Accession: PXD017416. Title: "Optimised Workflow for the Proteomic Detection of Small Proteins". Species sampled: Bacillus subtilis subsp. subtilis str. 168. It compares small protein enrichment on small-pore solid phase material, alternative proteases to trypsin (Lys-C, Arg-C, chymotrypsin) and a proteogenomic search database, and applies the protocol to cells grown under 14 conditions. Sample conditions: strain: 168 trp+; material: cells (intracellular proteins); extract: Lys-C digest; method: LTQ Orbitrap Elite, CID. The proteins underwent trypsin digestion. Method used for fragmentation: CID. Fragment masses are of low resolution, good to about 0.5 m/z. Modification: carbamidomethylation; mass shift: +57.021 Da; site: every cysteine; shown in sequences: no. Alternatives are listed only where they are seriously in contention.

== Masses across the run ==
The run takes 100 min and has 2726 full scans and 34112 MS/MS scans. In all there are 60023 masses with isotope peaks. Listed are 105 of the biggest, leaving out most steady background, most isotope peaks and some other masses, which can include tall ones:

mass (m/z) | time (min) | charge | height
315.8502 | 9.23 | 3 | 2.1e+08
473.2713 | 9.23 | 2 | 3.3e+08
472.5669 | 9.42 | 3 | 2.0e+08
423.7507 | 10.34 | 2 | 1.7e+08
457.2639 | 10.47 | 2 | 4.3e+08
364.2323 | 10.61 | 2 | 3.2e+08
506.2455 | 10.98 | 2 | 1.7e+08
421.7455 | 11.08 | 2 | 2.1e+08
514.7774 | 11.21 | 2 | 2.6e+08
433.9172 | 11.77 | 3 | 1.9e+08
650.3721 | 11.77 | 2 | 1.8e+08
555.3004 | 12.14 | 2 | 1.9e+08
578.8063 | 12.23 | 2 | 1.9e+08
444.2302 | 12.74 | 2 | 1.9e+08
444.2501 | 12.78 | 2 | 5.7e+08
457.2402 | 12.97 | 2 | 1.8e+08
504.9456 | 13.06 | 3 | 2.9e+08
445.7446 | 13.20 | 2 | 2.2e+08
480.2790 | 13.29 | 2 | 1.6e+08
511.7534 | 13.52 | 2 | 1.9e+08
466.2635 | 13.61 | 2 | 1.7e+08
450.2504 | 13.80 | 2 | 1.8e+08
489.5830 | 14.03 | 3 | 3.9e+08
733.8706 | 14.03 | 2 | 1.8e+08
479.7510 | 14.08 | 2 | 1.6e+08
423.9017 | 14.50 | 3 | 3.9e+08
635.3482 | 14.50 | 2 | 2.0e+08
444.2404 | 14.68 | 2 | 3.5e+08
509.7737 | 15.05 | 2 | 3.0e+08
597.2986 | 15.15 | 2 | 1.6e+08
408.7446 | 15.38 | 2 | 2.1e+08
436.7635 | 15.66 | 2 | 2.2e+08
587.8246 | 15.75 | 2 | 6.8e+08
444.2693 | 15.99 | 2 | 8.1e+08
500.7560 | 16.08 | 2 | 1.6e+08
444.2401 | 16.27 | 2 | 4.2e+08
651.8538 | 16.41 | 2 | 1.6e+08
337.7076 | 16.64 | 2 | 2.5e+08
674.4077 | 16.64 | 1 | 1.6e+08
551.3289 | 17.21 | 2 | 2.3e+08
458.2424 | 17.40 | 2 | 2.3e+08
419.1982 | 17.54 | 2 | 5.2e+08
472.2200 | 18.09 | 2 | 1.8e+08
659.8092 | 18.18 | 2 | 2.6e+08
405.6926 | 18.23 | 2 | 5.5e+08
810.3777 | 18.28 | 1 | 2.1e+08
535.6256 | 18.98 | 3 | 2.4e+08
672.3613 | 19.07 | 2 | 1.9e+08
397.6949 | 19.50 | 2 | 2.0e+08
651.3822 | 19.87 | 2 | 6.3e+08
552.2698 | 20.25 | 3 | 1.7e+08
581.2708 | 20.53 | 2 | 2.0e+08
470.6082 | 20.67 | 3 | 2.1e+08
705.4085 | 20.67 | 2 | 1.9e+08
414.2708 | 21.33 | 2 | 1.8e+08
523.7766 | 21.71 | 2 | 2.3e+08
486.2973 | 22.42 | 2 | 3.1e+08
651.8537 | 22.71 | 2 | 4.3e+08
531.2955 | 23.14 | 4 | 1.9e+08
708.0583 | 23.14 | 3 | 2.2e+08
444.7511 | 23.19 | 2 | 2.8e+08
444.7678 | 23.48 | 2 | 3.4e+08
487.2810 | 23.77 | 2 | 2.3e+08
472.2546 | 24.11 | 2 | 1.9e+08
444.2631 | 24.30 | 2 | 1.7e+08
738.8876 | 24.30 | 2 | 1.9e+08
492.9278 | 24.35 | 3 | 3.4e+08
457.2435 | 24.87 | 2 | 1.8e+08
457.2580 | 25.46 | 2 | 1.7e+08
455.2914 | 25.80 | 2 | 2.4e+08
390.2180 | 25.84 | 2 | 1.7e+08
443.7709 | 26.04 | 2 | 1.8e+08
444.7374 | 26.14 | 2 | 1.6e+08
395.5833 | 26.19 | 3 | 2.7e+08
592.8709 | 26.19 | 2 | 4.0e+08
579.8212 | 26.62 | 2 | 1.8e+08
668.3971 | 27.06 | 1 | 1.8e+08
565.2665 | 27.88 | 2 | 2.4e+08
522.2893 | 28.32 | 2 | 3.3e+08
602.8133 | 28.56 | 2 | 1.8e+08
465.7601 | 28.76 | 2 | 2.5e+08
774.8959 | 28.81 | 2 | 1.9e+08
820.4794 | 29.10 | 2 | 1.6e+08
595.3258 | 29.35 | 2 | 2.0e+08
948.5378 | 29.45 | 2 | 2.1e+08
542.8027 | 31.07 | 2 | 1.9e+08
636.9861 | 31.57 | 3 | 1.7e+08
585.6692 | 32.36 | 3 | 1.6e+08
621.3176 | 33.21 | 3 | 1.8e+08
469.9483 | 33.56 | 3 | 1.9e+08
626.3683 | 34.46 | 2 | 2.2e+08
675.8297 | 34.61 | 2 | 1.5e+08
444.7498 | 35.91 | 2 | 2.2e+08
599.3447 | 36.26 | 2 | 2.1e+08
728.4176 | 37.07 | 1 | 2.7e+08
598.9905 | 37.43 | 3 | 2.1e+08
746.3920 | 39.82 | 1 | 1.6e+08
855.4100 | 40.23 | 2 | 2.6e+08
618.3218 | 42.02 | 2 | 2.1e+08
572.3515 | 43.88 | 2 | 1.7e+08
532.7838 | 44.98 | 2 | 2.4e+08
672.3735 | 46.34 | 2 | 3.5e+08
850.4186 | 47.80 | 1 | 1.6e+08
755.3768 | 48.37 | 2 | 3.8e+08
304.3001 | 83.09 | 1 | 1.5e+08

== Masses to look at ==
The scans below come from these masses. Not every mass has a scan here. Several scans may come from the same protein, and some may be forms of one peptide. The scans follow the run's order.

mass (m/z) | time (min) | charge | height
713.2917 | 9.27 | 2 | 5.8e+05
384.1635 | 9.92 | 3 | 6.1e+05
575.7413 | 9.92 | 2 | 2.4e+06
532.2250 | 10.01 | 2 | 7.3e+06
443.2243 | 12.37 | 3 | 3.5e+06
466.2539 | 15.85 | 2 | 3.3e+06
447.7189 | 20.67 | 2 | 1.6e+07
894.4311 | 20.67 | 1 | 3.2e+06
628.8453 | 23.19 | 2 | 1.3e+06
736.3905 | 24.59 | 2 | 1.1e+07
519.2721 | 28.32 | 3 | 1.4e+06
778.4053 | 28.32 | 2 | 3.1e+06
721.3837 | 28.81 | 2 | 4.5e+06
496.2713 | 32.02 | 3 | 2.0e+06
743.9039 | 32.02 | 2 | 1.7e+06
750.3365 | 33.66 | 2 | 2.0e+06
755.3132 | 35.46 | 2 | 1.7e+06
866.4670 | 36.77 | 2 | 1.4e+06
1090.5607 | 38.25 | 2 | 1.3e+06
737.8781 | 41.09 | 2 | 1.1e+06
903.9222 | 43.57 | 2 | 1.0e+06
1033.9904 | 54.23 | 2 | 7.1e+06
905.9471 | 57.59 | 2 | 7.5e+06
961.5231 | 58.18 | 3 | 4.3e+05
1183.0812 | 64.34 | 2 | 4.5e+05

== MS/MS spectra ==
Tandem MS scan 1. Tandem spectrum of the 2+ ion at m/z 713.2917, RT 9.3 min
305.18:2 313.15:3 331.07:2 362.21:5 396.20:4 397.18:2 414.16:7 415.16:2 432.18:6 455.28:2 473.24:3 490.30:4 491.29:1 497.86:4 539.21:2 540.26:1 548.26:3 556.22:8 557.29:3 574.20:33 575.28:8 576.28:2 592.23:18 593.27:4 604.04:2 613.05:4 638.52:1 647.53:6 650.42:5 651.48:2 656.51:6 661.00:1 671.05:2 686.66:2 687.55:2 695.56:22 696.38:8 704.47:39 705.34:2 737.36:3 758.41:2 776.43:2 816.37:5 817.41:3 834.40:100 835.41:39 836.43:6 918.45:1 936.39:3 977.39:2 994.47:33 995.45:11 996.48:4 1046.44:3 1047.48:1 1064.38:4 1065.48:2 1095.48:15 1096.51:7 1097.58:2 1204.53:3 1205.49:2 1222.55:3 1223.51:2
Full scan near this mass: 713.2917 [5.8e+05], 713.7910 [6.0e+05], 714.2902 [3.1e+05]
Interpretation: GGSETCPSCQGTGK
Assignment confidence: near certain
Runners-up: nothing close
Peaks accounted for:
  305.18 y3
  313.15 b4-H2O
  362.21 y4
  414.16 b5-H2O
  415.16 b5-H2O 13C
  432.18 b5
  473.24 y5-NH3
  490.30 y5
  491.29 y5 13C
  497.86 y9²⁺
  548.26 y10²⁺
  574.20 b6-H2O
  575.28 b6-H2O 13C
  592.23 b6
  593.27 b6 13C
  650.42 y6
  651.48 y6 13C
  656.51 y12²⁺
  704.47 precursor-H2O²⁺
  737.36 y7
  816.37 y8-H2O
  834.40 y8
  835.41 y8 13C
  936.39 b9
  977.39 y9-NH3
  994.47 y9
  995.45 y9 13C
  1046.44 b10-H2O
  1047.48 b10-H2O 13C
  1064.38 b10
  1065.48 b10 13C
  1095.48 y10
  1096.51 y10 13C
  1204.53 b12-H2O
  1222.55 b12
  1223.51 b12 13C

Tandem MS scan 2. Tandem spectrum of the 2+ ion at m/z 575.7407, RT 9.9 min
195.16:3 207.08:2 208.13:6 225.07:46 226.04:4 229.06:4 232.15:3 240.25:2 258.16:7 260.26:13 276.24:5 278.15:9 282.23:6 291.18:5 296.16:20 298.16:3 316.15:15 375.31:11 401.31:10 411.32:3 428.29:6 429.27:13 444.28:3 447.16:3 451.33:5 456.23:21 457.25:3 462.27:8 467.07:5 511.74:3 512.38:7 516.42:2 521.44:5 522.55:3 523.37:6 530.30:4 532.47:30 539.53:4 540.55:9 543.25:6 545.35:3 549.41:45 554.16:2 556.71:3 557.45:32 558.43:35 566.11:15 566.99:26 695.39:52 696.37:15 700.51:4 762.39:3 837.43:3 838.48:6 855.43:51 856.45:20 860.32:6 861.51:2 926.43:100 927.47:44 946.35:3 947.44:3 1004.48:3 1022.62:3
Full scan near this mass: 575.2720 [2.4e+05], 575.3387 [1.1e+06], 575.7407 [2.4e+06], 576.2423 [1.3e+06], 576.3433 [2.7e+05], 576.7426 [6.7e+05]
Interpretation: SHACPFCSGK
Assignment confidence: near certain
Runners-up: nothing close
Peaks accounted for:
  207.08 b2-H2O
  225.07 b2
  278.15 b3-H2O
  291.18 y3
  296.16 b3
  451.33 y4
  456.23 b4
  457.25 b4 13C
  532.47 y9²⁺
  566.99 precursor-H2O²⁺
  695.39 y6
  696.37 y6 13C
  837.43 y7-H2O
  855.43 y7
  856.45 y7 13C
  860.32 b7
  861.51 b7 13C
  926.43 y8
  927.47 y8 13C
  947.44 b8
  1004.48 b9

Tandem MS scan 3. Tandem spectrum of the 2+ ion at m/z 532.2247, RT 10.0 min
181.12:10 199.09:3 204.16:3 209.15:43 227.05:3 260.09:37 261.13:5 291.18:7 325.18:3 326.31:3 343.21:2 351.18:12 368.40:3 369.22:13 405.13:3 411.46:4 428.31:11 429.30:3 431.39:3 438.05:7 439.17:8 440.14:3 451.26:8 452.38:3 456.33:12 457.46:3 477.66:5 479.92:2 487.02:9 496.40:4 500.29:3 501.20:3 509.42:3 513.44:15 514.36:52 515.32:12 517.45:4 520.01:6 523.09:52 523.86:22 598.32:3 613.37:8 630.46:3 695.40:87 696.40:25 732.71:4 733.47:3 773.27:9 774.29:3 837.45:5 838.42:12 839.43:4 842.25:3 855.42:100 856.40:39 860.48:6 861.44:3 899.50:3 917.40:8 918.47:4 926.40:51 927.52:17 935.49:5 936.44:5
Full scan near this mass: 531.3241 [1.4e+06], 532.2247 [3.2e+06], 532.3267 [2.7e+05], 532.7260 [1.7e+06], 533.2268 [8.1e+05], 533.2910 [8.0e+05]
Compared with scan 2, this peptide measures about 87.03 Da lighter. Shared peaks include that scan's y3, y4, y6, y7 and y8. Moved by the same mass: that scan's b3 to 209.15 (b2 here), b4 to 369.22 (b3 here), b7 to 773.27 (b6 here), b8 to 860.48 (b7 here), b9 to 917.40 (b8 here).
Interpretation: HACPFCSGK
Assignment confidence: near certain
Runners-up: nothing close
Peaks accounted for:
  181.12 a2
  204.16 y2
  209.15 b2
  291.18 y3
  351.18 b3-H2O
  369.22 b3
  428.31 y7²⁺
  451.26 y4
  452.38 y4 13C
  523.09 precursor-H2O²⁺
  598.32 y5
  613.37 b5
  695.40 y6
  696.40 y6 13C
  773.27 b6
  774.29 b6 13C
  837.45 y7-H2O
  838.42 y7-NH3
  839.43 y7-NH3 13C
  855.42 y7
  856.40 y7 13C
  860.48 b7
  861.44 b7 13C
  917.40 b8
  918.47 b8 13C
  926.40 y8
  927.52 y8 13C

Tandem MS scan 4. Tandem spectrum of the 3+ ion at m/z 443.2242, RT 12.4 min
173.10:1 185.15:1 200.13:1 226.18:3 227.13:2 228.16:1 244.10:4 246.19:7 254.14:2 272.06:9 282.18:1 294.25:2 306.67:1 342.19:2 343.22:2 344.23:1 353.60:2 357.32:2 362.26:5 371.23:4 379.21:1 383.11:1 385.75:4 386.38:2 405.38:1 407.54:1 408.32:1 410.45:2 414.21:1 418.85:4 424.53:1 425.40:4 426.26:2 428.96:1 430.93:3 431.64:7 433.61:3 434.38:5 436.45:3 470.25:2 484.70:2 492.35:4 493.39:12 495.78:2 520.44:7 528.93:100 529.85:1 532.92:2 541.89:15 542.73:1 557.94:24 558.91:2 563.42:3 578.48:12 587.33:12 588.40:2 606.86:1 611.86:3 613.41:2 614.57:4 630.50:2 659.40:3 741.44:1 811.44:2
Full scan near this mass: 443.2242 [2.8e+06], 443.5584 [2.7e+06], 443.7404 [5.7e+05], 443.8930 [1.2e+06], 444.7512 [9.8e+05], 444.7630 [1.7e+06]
Interpretation: DGVANRQPEDVK
Assignment confidence: near certain
Runners-up: nothing close
Peaks accounted for:
  244.10 a3
  246.19 y2
  254.14 b3-H2O
  272.06 b3
  371.23 b7²⁺
  436.45 y7²⁺
  493.39 y8²⁺
  528.93 y9²⁺
  541.89 b10²⁺
  578.48 y10²⁺
  587.33 y5
  588.40 y5 13C
  613.41 b6

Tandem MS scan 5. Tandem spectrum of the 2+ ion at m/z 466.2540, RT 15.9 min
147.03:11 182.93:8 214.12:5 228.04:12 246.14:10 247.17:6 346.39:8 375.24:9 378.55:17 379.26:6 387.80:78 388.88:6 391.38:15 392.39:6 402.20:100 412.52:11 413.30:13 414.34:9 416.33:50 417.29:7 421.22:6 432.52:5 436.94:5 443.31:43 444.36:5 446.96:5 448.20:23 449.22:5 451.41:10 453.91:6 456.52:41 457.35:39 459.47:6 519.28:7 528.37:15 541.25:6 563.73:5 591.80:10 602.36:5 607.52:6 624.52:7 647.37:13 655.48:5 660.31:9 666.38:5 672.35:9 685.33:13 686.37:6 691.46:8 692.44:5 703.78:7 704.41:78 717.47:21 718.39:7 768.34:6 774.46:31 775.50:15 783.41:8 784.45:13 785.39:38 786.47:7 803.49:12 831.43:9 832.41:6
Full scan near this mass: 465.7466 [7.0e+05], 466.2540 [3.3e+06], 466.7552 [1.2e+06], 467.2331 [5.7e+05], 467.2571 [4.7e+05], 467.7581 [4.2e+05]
Interpretation: GAVGQQMLK
Assignment confidence: near certain
Runners-up: nothing close
Peaks accounted for:
  147.03 y1
  228.04 b3
  391.38 y3
  402.20 y7²⁺
  413.30 b5
  519.28 y4
  541.25 b6
  647.37 y5
  672.35 b7
  704.41 y6
  768.34 b8-NH3
  785.39 b8
  803.49 y7

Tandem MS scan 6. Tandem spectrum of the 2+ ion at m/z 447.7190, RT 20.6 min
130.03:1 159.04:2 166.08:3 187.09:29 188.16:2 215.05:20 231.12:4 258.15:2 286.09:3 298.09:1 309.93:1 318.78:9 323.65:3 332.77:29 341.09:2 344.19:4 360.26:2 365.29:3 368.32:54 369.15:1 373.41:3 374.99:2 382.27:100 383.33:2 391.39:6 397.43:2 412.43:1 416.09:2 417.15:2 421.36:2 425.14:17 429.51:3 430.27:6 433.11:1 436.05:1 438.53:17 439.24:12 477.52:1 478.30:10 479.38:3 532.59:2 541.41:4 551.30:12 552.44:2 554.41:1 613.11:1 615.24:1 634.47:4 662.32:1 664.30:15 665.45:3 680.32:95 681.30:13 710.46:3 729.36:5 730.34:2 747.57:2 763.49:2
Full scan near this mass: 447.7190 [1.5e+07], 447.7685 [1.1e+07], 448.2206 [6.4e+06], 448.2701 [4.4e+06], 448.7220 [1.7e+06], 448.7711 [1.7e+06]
Interpretation: TLEDRNF
Assignment confidence: near certain
Runners-up: nothing close
Peaks accounted for:
  166.08 y1
  187.09 a2
  215.05 b2
  344.19 b3
  438.53 precursor-H2O²⁺
  551.30 y4
  552.44 y4 13C
  680.32 y5
  681.30 y5 13C
  729.36 b6
  730.34 b6 13C

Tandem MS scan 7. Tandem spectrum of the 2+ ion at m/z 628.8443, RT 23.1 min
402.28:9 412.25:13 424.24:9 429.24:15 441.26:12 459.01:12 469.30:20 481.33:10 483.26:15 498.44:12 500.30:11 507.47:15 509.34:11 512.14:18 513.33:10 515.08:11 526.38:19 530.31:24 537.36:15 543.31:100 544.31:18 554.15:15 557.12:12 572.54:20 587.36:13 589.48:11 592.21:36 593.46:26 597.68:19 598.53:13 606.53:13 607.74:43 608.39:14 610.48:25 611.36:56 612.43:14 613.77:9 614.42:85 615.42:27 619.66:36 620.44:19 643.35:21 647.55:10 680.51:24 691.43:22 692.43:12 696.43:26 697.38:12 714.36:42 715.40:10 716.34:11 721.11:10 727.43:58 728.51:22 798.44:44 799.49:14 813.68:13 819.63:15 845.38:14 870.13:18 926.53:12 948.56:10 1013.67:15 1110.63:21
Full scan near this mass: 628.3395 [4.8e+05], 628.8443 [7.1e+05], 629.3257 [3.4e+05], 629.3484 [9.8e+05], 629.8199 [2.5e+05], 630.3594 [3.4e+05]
Interpretation: GSVSQALAPEAVK
Assignment confidence: near certain
Runners-up: nothing close
Peaks accounted for:
  429.24 y4-NH3
  441.26 b5-H2O
  507.47 y10²⁺
  530.31 b6
  543.31 y5
  544.31 y5 13C
  614.42 y6
  615.42 y6 13C
  619.66 precursor-H2O²⁺
  643.35 b7
  714.36 b8
  715.40 b8 13C
  727.43 y7
  728.51 y7 13C
  798.44 y8
  799.49 y8 13C
  926.53 y9
  1013.67 y10
  1110.63 b12

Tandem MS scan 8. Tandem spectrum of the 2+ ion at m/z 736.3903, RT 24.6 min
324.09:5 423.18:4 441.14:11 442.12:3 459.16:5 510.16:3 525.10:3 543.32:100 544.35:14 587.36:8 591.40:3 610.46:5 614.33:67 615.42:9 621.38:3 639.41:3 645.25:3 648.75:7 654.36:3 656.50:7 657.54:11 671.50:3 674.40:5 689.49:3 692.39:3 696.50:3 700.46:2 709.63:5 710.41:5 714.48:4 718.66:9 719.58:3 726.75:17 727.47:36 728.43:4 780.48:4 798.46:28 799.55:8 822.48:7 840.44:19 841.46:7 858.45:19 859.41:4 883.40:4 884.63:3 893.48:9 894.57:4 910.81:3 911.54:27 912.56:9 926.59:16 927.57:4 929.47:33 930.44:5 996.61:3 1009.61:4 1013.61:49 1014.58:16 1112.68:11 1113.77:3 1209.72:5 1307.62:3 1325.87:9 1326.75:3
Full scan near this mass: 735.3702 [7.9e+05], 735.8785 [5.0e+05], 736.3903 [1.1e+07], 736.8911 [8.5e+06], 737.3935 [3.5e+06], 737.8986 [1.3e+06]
Relative to scan 7, the neutral mass is about 215.09 Da heavier. The peaks in common include scan 7's y5, y6, y8, y9 and y10. Shifted by that mass: scan 7's b7 to 858.45 (b10 here), b8 to 929.47 (b11 here), b12 to 1325.87 (b15 here).
Interpretation: SAGGSVSQALAPEAVK
Assignment confidence: near certain
Runners-up: nothing close
Peaks accounted for:
  441.14 b6-H2O
  442.12 b6-H2O 13C
  459.16 b6
  543.32 y5
  544.35 y5 13C
  614.33 y6
  615.42 y6 13C
  657.54 y14²⁺
  674.40 b8
  710.41 y7-NH3
  780.48 y8-H2O
  798.46 y8
  799.55 y8 13C
  840.44 b10-H2O
  858.45 b10
  859.41 b10 13C
  911.54 b11-H2O
  912.56 b11-H2O 13C
  926.59 y9
  927.57 y9 13C
  929.47 b11
  930.44 b11 13C
  996.61 y10-NH3
  1009.61 b12-NH3
  1013.61 y10
  1014.58 y10 13C
  1112.68 y11
  1113.77 y11 13C
  1307.62 b15-H2O
  1325.87 b15
  1326.75 b15 13C

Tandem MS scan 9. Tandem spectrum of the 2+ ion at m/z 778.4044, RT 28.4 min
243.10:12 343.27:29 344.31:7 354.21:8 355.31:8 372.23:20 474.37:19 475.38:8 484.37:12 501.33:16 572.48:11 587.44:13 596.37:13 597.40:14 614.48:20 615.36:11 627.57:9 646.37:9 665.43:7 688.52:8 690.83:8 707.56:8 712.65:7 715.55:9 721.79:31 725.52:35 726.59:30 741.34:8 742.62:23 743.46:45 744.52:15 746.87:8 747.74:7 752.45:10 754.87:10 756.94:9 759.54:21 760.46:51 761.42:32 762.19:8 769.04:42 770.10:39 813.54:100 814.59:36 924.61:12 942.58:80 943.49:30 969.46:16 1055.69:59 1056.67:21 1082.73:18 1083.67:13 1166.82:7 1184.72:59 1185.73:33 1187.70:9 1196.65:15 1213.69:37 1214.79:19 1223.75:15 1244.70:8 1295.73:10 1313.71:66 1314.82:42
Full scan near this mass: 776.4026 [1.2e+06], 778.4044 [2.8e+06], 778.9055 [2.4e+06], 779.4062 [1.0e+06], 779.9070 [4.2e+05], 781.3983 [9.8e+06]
Interpretation: NKEEIEPEIMPVK
Assignment confidence: near certain
Runners-up: nothing close
Peaks accounted for:
  243.10 b2
  343.27 y3
  354.21 b3-H2O
  372.23 b3
  474.37 y4
  475.38 y4 13C
  484.37 b4-NH3
  501.33 b4
  587.44 y5
  596.37 b5-H2O
  597.40 b5-NH3
  614.48 b5
  712.65 y12-H2O²⁺
  721.79 y12²⁺
  725.52 b6-H2O
  743.46 b6
  744.52 b6 13C
  813.54 y7
  814.59 y7 13C
  924.61 y8-H2O
  942.58 y8
  943.49 y8 13C
  969.46 b8
  1055.69 y9
  1056.67 y9 13C
  1082.73 b9
  1083.67 b9 13C
  1166.82 y10-H2O
  1184.72 y10
  1185.73 y10 13C
  1196.65 b10-NH3
  1213.69 b10
  1214.79 b10 13C
  1295.73 y11-H2O
  1313.71 y11
  1314.82 y11 13C

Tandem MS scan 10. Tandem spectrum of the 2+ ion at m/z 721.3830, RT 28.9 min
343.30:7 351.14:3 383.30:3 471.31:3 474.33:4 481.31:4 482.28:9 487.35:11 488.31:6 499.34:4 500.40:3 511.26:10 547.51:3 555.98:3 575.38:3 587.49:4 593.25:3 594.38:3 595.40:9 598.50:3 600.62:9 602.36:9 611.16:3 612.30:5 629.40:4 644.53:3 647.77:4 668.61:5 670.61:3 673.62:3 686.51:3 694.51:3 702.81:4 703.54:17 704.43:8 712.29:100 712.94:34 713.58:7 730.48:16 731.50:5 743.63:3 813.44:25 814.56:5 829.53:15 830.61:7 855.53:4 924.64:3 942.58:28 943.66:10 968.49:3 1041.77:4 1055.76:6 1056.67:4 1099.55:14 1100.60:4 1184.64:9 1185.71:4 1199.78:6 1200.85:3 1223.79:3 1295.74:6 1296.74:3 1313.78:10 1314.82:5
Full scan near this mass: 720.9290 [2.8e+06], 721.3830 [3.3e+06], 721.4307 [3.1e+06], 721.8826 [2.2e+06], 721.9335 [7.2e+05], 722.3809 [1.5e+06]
Compared with scan 9, this peptide measures about 114.04 Da lighter. Recurring here: scan 9's y3, y4, y5, y7, y8, y9, y10 and y11. Shifted by that mass: scan 9's b6 to 629.40 (b5 here), b8 to 855.53 (b7 here), b9 to 968.49 (b8 here), b10 to 1099.55 (b9 here).
Interpretation: KEEIEPEIMPVK
Assignment confidence: near certain
Runners-up: nothing close
Peaks accounted for:
  343.30 y3
  474.33 y4
  482.28 b4-H2O
  587.49 y5
  612.30 b5-NH3
  629.40 b5
  712.29 precursor-H2O²⁺
  813.44 y7
  814.56 y7 13C
  855.53 b7
  924.64 y8-H2O
  942.58 y8
  943.66 y8 13C
  968.49 b8
  1055.76 y9
  1056.67 y9 13C
  1099.55 b9
  1100.60 b9 13C
  1184.64 y10
  1185.71 y10 13C
  1313.78 y11
  1314.82 y11 13C

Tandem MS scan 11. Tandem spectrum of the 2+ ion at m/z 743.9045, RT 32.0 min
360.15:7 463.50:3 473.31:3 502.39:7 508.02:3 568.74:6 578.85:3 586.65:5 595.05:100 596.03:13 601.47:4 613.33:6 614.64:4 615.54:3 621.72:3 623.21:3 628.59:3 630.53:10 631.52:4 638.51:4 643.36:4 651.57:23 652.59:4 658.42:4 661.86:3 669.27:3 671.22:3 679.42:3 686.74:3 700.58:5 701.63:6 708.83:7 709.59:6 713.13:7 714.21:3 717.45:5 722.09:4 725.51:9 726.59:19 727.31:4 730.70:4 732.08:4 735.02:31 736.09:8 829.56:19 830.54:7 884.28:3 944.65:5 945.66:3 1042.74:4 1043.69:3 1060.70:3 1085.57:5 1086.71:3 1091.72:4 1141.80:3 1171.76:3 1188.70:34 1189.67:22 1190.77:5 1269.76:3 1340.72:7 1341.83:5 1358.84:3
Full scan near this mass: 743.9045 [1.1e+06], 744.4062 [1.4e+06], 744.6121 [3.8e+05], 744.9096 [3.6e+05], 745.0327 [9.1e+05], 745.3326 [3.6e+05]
Interpretation: GQIPFDEVVRQAK
Assignment confidence: near certain
Runners-up: nothing close
Peaks accounted for:
  502.39 y4
  595.05 y10²⁺
  601.47 y5
  651.57 y11²⁺
  658.42 b6
  700.58 y6
  735.02 precursor-H2O²⁺
  829.56 y7
  830.54 y7 13C
  944.65 y8
  945.66 y8 13C
  1091.72 y9
  1141.80 b10
  1171.76 y10-NH3
  1188.70 y10
  1189.67 y10 13C
  1269.76 b11
  1340.72 b12
  1341.83 b12 13C

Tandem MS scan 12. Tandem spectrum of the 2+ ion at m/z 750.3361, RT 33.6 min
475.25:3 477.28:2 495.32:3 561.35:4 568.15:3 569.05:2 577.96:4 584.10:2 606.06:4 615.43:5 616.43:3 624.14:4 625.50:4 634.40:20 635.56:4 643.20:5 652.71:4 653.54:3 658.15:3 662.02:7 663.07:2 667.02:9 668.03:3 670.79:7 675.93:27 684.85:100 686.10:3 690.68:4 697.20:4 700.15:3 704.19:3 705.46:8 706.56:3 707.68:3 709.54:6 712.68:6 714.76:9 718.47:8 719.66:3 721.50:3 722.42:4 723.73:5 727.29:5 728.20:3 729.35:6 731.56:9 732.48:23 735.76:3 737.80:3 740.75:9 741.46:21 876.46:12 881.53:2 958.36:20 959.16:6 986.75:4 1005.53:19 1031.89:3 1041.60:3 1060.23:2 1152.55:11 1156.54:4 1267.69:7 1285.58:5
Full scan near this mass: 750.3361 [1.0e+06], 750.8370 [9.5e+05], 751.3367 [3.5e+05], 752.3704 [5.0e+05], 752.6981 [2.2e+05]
Against scan 6, this peptide measures about 605.23 Da heavier. The peaks in common include that scan's b6. Moved by the same mass: scan 6's y4 to 1156.54 (y9 here), y5 to 1285.58 (y10 here).
Interpretation: TLEDRNFEM[Oxidation]DTL
Assignment confidence: near certain
Runners-up: nothing close
Peaks accounted for:
  477.28 y4-H2O
  495.32 y4
  615.43 b5
  634.40 b10²⁺ or y10-H2O²⁺
  675.93 b11-H2O²⁺
  684.85 b11²⁺
  729.35 b6
  741.46 precursor-H2O²⁺
  876.46 b7
  1005.53 b8
  1041.60 y8
  1152.55 b9
  1156.54 y9
  1285.58 y10

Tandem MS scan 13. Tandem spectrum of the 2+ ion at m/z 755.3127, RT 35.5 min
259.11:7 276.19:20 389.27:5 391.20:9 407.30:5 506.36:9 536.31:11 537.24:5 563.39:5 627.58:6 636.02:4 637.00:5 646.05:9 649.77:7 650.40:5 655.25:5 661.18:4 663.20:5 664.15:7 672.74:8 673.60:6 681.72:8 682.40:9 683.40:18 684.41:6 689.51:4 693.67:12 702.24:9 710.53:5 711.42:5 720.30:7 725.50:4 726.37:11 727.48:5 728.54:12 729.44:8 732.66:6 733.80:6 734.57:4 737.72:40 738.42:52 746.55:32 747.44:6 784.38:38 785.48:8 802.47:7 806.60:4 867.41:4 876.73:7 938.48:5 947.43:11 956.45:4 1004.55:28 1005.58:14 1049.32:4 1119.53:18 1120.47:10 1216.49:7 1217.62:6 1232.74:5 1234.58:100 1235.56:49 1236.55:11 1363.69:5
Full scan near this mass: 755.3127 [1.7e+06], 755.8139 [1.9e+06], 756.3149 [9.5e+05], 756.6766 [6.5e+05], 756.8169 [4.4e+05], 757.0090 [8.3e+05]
Interpretation: FQDN[Deamidated]GYTFEEMK
Assignment confidence: near certain
Runners-up: nothing close
Peaks accounted for:
  259.11 b2-NH3
  276.19 b2
  389.27 y3-H2O
  391.20 b3
  407.30 y3
  506.36 b4
  536.31 y4
  537.24 y4 13C
  563.39 b5
  681.72 y11²⁺
  683.40 y5
  684.41 y5 13C
  726.37 b6
  727.48 b6 13C
  746.55 precursor-H2O²⁺
  784.38 y6
  785.48 y6 13C
  947.43 y7
  956.45 b8-H2O
  1004.55 y8
  1005.58 y8 13C
  1119.53 y9
  1120.47 y9 13C
  1216.49 y10-H2O
  1234.58 y10
  1235.56 y10 13C
  1363.69 b11

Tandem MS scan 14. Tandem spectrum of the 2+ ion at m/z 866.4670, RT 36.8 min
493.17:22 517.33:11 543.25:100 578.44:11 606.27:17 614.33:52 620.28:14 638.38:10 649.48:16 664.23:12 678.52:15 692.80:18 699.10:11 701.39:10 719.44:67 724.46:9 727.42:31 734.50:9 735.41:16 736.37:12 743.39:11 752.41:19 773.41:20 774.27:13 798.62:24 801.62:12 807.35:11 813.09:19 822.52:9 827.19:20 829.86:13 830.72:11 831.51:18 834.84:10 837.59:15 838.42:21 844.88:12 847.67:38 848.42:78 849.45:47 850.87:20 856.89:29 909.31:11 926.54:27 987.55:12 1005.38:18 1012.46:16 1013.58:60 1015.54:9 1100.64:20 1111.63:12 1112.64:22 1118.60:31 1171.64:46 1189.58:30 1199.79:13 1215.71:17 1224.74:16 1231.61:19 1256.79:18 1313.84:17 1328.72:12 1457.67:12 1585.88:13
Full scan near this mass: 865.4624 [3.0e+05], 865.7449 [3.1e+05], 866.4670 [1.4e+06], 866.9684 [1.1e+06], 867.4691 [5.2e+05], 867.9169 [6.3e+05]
Relative to scan 8, this peptide measures about 260.15 Da heavier. The peaks in common include scan 8's y5, y6, y8, y9, y10 and y11. Moved by the same mass: scan 8's b6 to 719.44 (b8 here), b10 to 1118.60 (b12 here), b11 to 1189.58 (b13 here), b15 to 1585.88 (b17 here).
Interpretation: LFSAGGSVSQALAPEAVK
Assignment confidence: near certain
Runners-up: nothing close
Peaks accounted for:
  543.25 y5
  614.33 y6
  620.28 b7
  701.39 b8-H2O
  719.44 b8
  727.42 y7
  798.62 y8
  926.54 y9
  987.55 b11-H2O
  1005.38 b11
  1013.58 y10
  1100.64 b12-H2O
  1112.64 y11
  1118.60 b12
  1171.64 b13-H2O
  1189.58 b13
  1199.79 y12
  1256.79 y13
  1313.84 y14
  1585.88 b17

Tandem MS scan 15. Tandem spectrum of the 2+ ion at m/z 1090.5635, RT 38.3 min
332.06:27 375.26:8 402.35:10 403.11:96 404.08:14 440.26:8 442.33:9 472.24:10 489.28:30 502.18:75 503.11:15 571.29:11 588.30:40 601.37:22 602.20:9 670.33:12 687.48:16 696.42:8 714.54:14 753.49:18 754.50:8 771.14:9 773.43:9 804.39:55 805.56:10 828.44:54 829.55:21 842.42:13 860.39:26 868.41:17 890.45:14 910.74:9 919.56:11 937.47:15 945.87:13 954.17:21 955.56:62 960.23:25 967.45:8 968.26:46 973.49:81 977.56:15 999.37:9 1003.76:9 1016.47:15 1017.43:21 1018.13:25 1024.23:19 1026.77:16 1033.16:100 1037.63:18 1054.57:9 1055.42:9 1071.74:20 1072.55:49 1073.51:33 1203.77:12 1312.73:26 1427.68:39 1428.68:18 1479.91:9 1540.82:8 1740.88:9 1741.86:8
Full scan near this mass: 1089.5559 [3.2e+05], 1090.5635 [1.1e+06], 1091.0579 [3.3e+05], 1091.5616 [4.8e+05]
Interpretation: DGTGVRDYIHVVDLAEGHVK
Assignment confidence: very likely
Runners-up: nothing close
Peaks accounted for:
  402.35 a5
  440.26 y4
  714.54 b13²⁺
  753.49 y7
  754.50 y7 13C
  771.14 b14²⁺
  868.41 y8
  954.17 y17²⁺
  967.45 y9
  968.26 b18²⁺
  977.56 b9
  1033.16 y19²⁺
  1203.77 y11
  1312.73 b12
  1427.68 b13
  1428.68 b13 13C
  1479.91 y13
  1540.82 b14
  1740.88 b16
  1741.86 b16 13C

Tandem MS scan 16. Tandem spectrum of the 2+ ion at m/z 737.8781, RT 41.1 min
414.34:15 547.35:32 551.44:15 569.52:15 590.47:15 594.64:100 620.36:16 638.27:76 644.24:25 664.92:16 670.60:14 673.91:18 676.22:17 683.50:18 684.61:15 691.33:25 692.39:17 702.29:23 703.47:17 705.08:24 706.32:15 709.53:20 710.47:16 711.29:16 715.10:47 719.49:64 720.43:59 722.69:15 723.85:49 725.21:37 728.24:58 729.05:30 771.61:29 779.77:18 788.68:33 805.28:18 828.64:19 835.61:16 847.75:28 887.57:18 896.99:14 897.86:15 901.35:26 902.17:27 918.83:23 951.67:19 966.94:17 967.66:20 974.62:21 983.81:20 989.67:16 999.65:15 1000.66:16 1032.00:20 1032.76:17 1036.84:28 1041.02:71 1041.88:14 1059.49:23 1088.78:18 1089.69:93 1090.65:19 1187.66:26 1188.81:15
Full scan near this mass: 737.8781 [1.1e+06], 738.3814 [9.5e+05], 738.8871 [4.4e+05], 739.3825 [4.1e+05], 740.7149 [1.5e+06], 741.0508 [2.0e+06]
Interpretation: GAAWN[Deamidated]SVQIAESLK
Assignment confidence: near certain
Runners-up: nothing close
Peaks accounted for:
  547.35 y5
  638.27 y11²⁺
  673.91 y12²⁺
  709.53 y13²⁺
  788.68 y7
  887.57 y8
  974.62 y9
  999.65 b10
  1089.69 y10
  1090.65 y10 13C

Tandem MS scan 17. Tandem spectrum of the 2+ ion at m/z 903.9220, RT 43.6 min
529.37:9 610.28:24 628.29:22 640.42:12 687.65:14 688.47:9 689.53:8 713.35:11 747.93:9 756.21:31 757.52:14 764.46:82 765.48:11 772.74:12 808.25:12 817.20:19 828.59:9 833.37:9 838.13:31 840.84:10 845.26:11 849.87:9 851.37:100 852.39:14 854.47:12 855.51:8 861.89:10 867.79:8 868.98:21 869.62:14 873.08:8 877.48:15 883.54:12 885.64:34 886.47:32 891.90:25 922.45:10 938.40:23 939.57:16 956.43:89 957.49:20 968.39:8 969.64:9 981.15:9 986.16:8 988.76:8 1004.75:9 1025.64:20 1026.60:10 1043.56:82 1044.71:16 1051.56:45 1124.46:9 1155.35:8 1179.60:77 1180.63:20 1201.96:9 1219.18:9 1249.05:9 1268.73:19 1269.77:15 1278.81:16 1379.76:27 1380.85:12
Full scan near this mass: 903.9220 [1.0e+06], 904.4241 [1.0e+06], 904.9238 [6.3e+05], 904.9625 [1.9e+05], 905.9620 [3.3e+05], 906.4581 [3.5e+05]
Interpretation: GQELTVQEASPESFEGV
Assignment confidence: near certain
Runners-up: nothing close
Peaks accounted for:
  529.37 b5
  610.28 b6-H2O
  628.29 b6
  756.21 b7
  764.46 y7
  765.48 y7 13C
  851.37 y8
  852.39 y8 13C
  885.64 b8
  922.45 y9
  956.43 b9
  957.49 b9 13C
  1025.64 b10-H2O
  1026.60 b10-H2O 13C
  1043.56 b10
  1044.71 b10 13C
  1051.56 y10
  1179.60 y11
  1180.63 y11 13C
  1278.81 y12
  1379.76 y13
  1380.85 y13 13C

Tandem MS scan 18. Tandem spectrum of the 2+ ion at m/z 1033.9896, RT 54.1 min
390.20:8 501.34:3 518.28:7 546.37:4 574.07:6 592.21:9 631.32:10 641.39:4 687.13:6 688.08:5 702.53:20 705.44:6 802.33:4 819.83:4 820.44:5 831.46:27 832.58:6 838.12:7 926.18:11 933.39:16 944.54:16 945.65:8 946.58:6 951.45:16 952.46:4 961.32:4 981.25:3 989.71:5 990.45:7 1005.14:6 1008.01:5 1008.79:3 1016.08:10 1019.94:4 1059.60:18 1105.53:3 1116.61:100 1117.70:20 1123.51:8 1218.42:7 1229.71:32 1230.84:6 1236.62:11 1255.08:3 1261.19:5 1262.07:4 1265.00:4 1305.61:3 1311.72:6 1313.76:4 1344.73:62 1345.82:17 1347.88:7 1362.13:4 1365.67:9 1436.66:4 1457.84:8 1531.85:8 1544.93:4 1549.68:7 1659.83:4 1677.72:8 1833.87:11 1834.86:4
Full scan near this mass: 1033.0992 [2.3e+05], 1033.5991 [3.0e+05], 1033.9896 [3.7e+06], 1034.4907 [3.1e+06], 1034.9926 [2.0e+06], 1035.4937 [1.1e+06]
Interpretation: EYDDSIDLGDIEALQGVSK
Assignment confidence: near certain
Runners-up: nothing close
Peaks accounted for:
  501.34 y5-NH3
  518.28 y5
  592.21 b5-H2O
  631.32 y6
  702.53 y7
  705.44 b6-H2O
  820.44 b7-H2O
  831.46 y8
  832.58 y8 13C
  933.39 b8-H2O
  944.54 y9
  945.65 y9 13C
  951.45 b8
  952.46 b8 13C
  990.45 b9-H2O
  1059.60 y10
  1105.53 b10-H2O
  1116.61 y11
  1117.70 y11 13C
  1123.51 b10
  1229.71 y12
  1230.84 y12 13C
  1236.62 b11
  1344.73 y13
  1345.82 y13 13C
  1365.67 b12
  1436.66 b13
  1457.84 y14
  1531.85 b14-H2O
  1544.93 y15
  1549.68 b14
  1677.72 b15
  1833.87 b17
  1834.86 b17 13C

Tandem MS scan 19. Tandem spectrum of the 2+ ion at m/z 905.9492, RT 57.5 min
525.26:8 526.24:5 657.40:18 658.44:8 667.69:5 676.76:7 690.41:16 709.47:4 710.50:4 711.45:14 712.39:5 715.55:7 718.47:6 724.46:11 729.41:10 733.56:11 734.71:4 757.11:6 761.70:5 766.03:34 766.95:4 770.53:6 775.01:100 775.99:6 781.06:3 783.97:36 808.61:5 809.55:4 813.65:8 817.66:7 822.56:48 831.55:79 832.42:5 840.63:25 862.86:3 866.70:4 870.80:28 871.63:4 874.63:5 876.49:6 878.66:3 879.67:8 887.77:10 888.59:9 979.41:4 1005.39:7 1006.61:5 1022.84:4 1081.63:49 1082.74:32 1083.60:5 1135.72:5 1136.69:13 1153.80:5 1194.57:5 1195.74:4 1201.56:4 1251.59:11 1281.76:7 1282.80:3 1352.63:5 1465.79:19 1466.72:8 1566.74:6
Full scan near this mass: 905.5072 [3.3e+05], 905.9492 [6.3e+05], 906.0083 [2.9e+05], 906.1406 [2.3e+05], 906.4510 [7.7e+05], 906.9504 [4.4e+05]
Compared with scan 12, this peptide measures about 311.23 Da heavier. The peaks in common include that scan's b6, b7 and b8. Moved by the same mass, divided by the ion's charge: that scan's b11²⁺ to 840.63 (b14²⁺ here).
Interpretation: TLEDRNFEMDTLTLL
Assignment confidence: very likely
Runners-up: nothing close
Peaks accounted for:
  657.40 y6-H2O
  658.44 y6-H2O 13C
  711.45 b6-H2O
  724.46 b12-H2O²⁺
  729.41 b6
  733.56 b12²⁺
  783.97 b13²⁺
  840.63 b14²⁺
  876.49 b7
  1005.39 b8
  1136.69 b9
  1251.59 b10
  1352.63 b11
  1465.79 b12
  1466.72 b12 13C
  1566.74 b13

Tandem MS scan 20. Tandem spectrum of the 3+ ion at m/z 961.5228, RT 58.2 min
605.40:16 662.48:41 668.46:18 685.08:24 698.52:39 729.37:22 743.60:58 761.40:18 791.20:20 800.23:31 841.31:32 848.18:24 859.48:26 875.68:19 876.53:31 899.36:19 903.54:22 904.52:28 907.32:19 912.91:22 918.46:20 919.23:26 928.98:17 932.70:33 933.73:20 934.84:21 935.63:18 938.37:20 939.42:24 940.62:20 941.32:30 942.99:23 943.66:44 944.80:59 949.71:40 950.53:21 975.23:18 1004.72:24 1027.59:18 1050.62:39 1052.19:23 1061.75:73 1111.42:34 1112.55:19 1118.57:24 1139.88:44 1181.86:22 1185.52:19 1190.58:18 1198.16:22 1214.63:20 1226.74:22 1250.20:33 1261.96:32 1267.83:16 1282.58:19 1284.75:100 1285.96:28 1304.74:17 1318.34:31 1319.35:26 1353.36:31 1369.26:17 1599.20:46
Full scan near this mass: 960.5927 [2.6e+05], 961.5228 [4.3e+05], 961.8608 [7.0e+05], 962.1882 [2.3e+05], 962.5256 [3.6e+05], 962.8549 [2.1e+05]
Interpretation: LAVYTAAAGIDPSRVIPVVLDVGTNNEK
Assignment confidence: very likely
Runners-up: nothing close
Peaks accounted for:
  605.40 y5
  662.48 y6
  685.08 b14-H2O²⁺
  743.60 b15²⁺
  761.40 y7 or b8
  791.20 b16-H2O²⁺
  800.23 b16²⁺
  859.48 y8-NH3
  876.53 y8
  919.23 y17²⁺
  1061.75 y20²⁺ or b21²⁺
  1111.42 b22²⁺
  1139.88 b23²⁺
  1190.58 b24²⁺
  1267.83 y12-NH3
  1284.75 y12
  1599.20 b16

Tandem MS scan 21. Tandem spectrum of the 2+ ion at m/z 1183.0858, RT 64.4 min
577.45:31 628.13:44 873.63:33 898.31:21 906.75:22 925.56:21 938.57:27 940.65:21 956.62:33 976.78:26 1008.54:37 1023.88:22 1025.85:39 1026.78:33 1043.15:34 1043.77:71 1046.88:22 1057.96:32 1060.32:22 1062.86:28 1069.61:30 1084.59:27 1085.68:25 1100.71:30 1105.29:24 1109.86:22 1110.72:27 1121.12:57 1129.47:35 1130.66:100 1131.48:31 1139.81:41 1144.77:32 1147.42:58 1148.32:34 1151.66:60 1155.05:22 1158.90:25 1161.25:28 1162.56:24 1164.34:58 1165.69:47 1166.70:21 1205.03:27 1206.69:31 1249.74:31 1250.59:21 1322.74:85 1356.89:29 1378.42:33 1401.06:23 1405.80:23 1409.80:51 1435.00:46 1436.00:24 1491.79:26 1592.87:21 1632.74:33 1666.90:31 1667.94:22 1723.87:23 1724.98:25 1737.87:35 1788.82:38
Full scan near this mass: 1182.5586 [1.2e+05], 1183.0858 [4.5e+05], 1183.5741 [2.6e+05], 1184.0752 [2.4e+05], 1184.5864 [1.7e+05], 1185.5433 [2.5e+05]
Relative to scan 17, this peptide measures about 558.33 Da heavier. Shared peaks include scan 17's b6, b9 and b10. Shifted by that mass: scan 17's y7 to 1322.74 (y12 here), y8 to 1409.80 (y13 here), y11 to 1737.87 (y16 here).
Interpretation: GQELTVQEASPESFEGVNIALF
Assignment confidence: likely
Runners-up: nothing close
Peaks accounted for:
  577.45 y5
  628.13 b6
  938.57 b9-H2O
  956.62 b9
  1043.77 b10
  1322.74 y12
  1356.89 b13
  1409.80 y13
  1592.87 y15-NH3
  1632.74 b15
  1737.87 y16
  1788.82 b17

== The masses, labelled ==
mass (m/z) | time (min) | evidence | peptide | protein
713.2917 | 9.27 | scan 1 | GGSETCPSCQGTGK | yuiA
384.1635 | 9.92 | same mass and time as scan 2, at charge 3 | SHACPFCSGK | yuiA
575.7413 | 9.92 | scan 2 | SHACPFCSGK | yuiA
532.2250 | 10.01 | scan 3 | HACPFCSGK | yuiA
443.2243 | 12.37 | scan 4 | DGVANRQPEDVK | maeA
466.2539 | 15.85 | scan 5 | GAVGQQMLK | asd
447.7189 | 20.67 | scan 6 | TLEDRNF | asd
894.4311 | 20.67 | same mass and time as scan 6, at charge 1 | TLEDRNF | asd
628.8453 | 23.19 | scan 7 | GSVSQALAPEAVK | asd
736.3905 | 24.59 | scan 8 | SAGGSVSQALAPEAVK | asd
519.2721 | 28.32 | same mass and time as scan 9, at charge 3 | NKEEIEPEIMPVK | asd
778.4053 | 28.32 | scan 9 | NKEEIEPEIMPVK | asd
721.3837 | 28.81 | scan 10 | KEEIEPEIMPVK | asd
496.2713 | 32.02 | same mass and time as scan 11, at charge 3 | GQIPFDEVVRQAK | maeA
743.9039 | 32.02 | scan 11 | GQIPFDEVVRQAK | maeA
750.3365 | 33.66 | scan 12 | TLEDRNFEM[Oxidation]DTL | asd
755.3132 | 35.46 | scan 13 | FQDN[Deamidated]GYTFEEMK | asd
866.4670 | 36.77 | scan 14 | LFSAGGSVSQALAPEAVK | asd
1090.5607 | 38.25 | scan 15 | DGTGVRDYIHVVDLAEGHVK | galE
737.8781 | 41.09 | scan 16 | GAAWN[Deamidated]SVQIAESLK | asd
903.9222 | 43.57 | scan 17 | GQELTVQEASPESFEGV | asd
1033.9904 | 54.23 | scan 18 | EYDDSIDLGDIEALQGVSK | sufU
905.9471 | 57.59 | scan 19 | TLEDRNFEMDTLTLL | asd
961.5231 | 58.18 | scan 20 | LAVYTAAAGIDPSRVIPVVLDVGTNNEK | maeA
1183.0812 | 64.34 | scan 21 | GQELTVQEASPESFEGVNIALF (uncertain) | asd, if the peptide is right

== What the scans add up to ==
- Scans 1, 2 and 3: 3 peptides of Uncharacterized protein YuiA (yuiA, O32110). These scans cover residues 9-18 and 26-39 of its 47 residues.
- Scans 4, 11 and 20: 3 peptides of NAD-dependent malic enzyme 2 (maeA, P45868). These scans cover residues 196-223, 391-403 and 553-564 of its 582 residues.
- Scans 5, 6, 7, 8, 9, 10, 12, 13, 14, 16, 17 and 19: 12 peptides of Aspartate-semialdehyde dehydrogenase (asd, Q04797). These scans cover residues 14-37, 51-67, 71-88, 179-191, 210-221 and 328-341 of its 346 residues. Scan 21 may belong here too.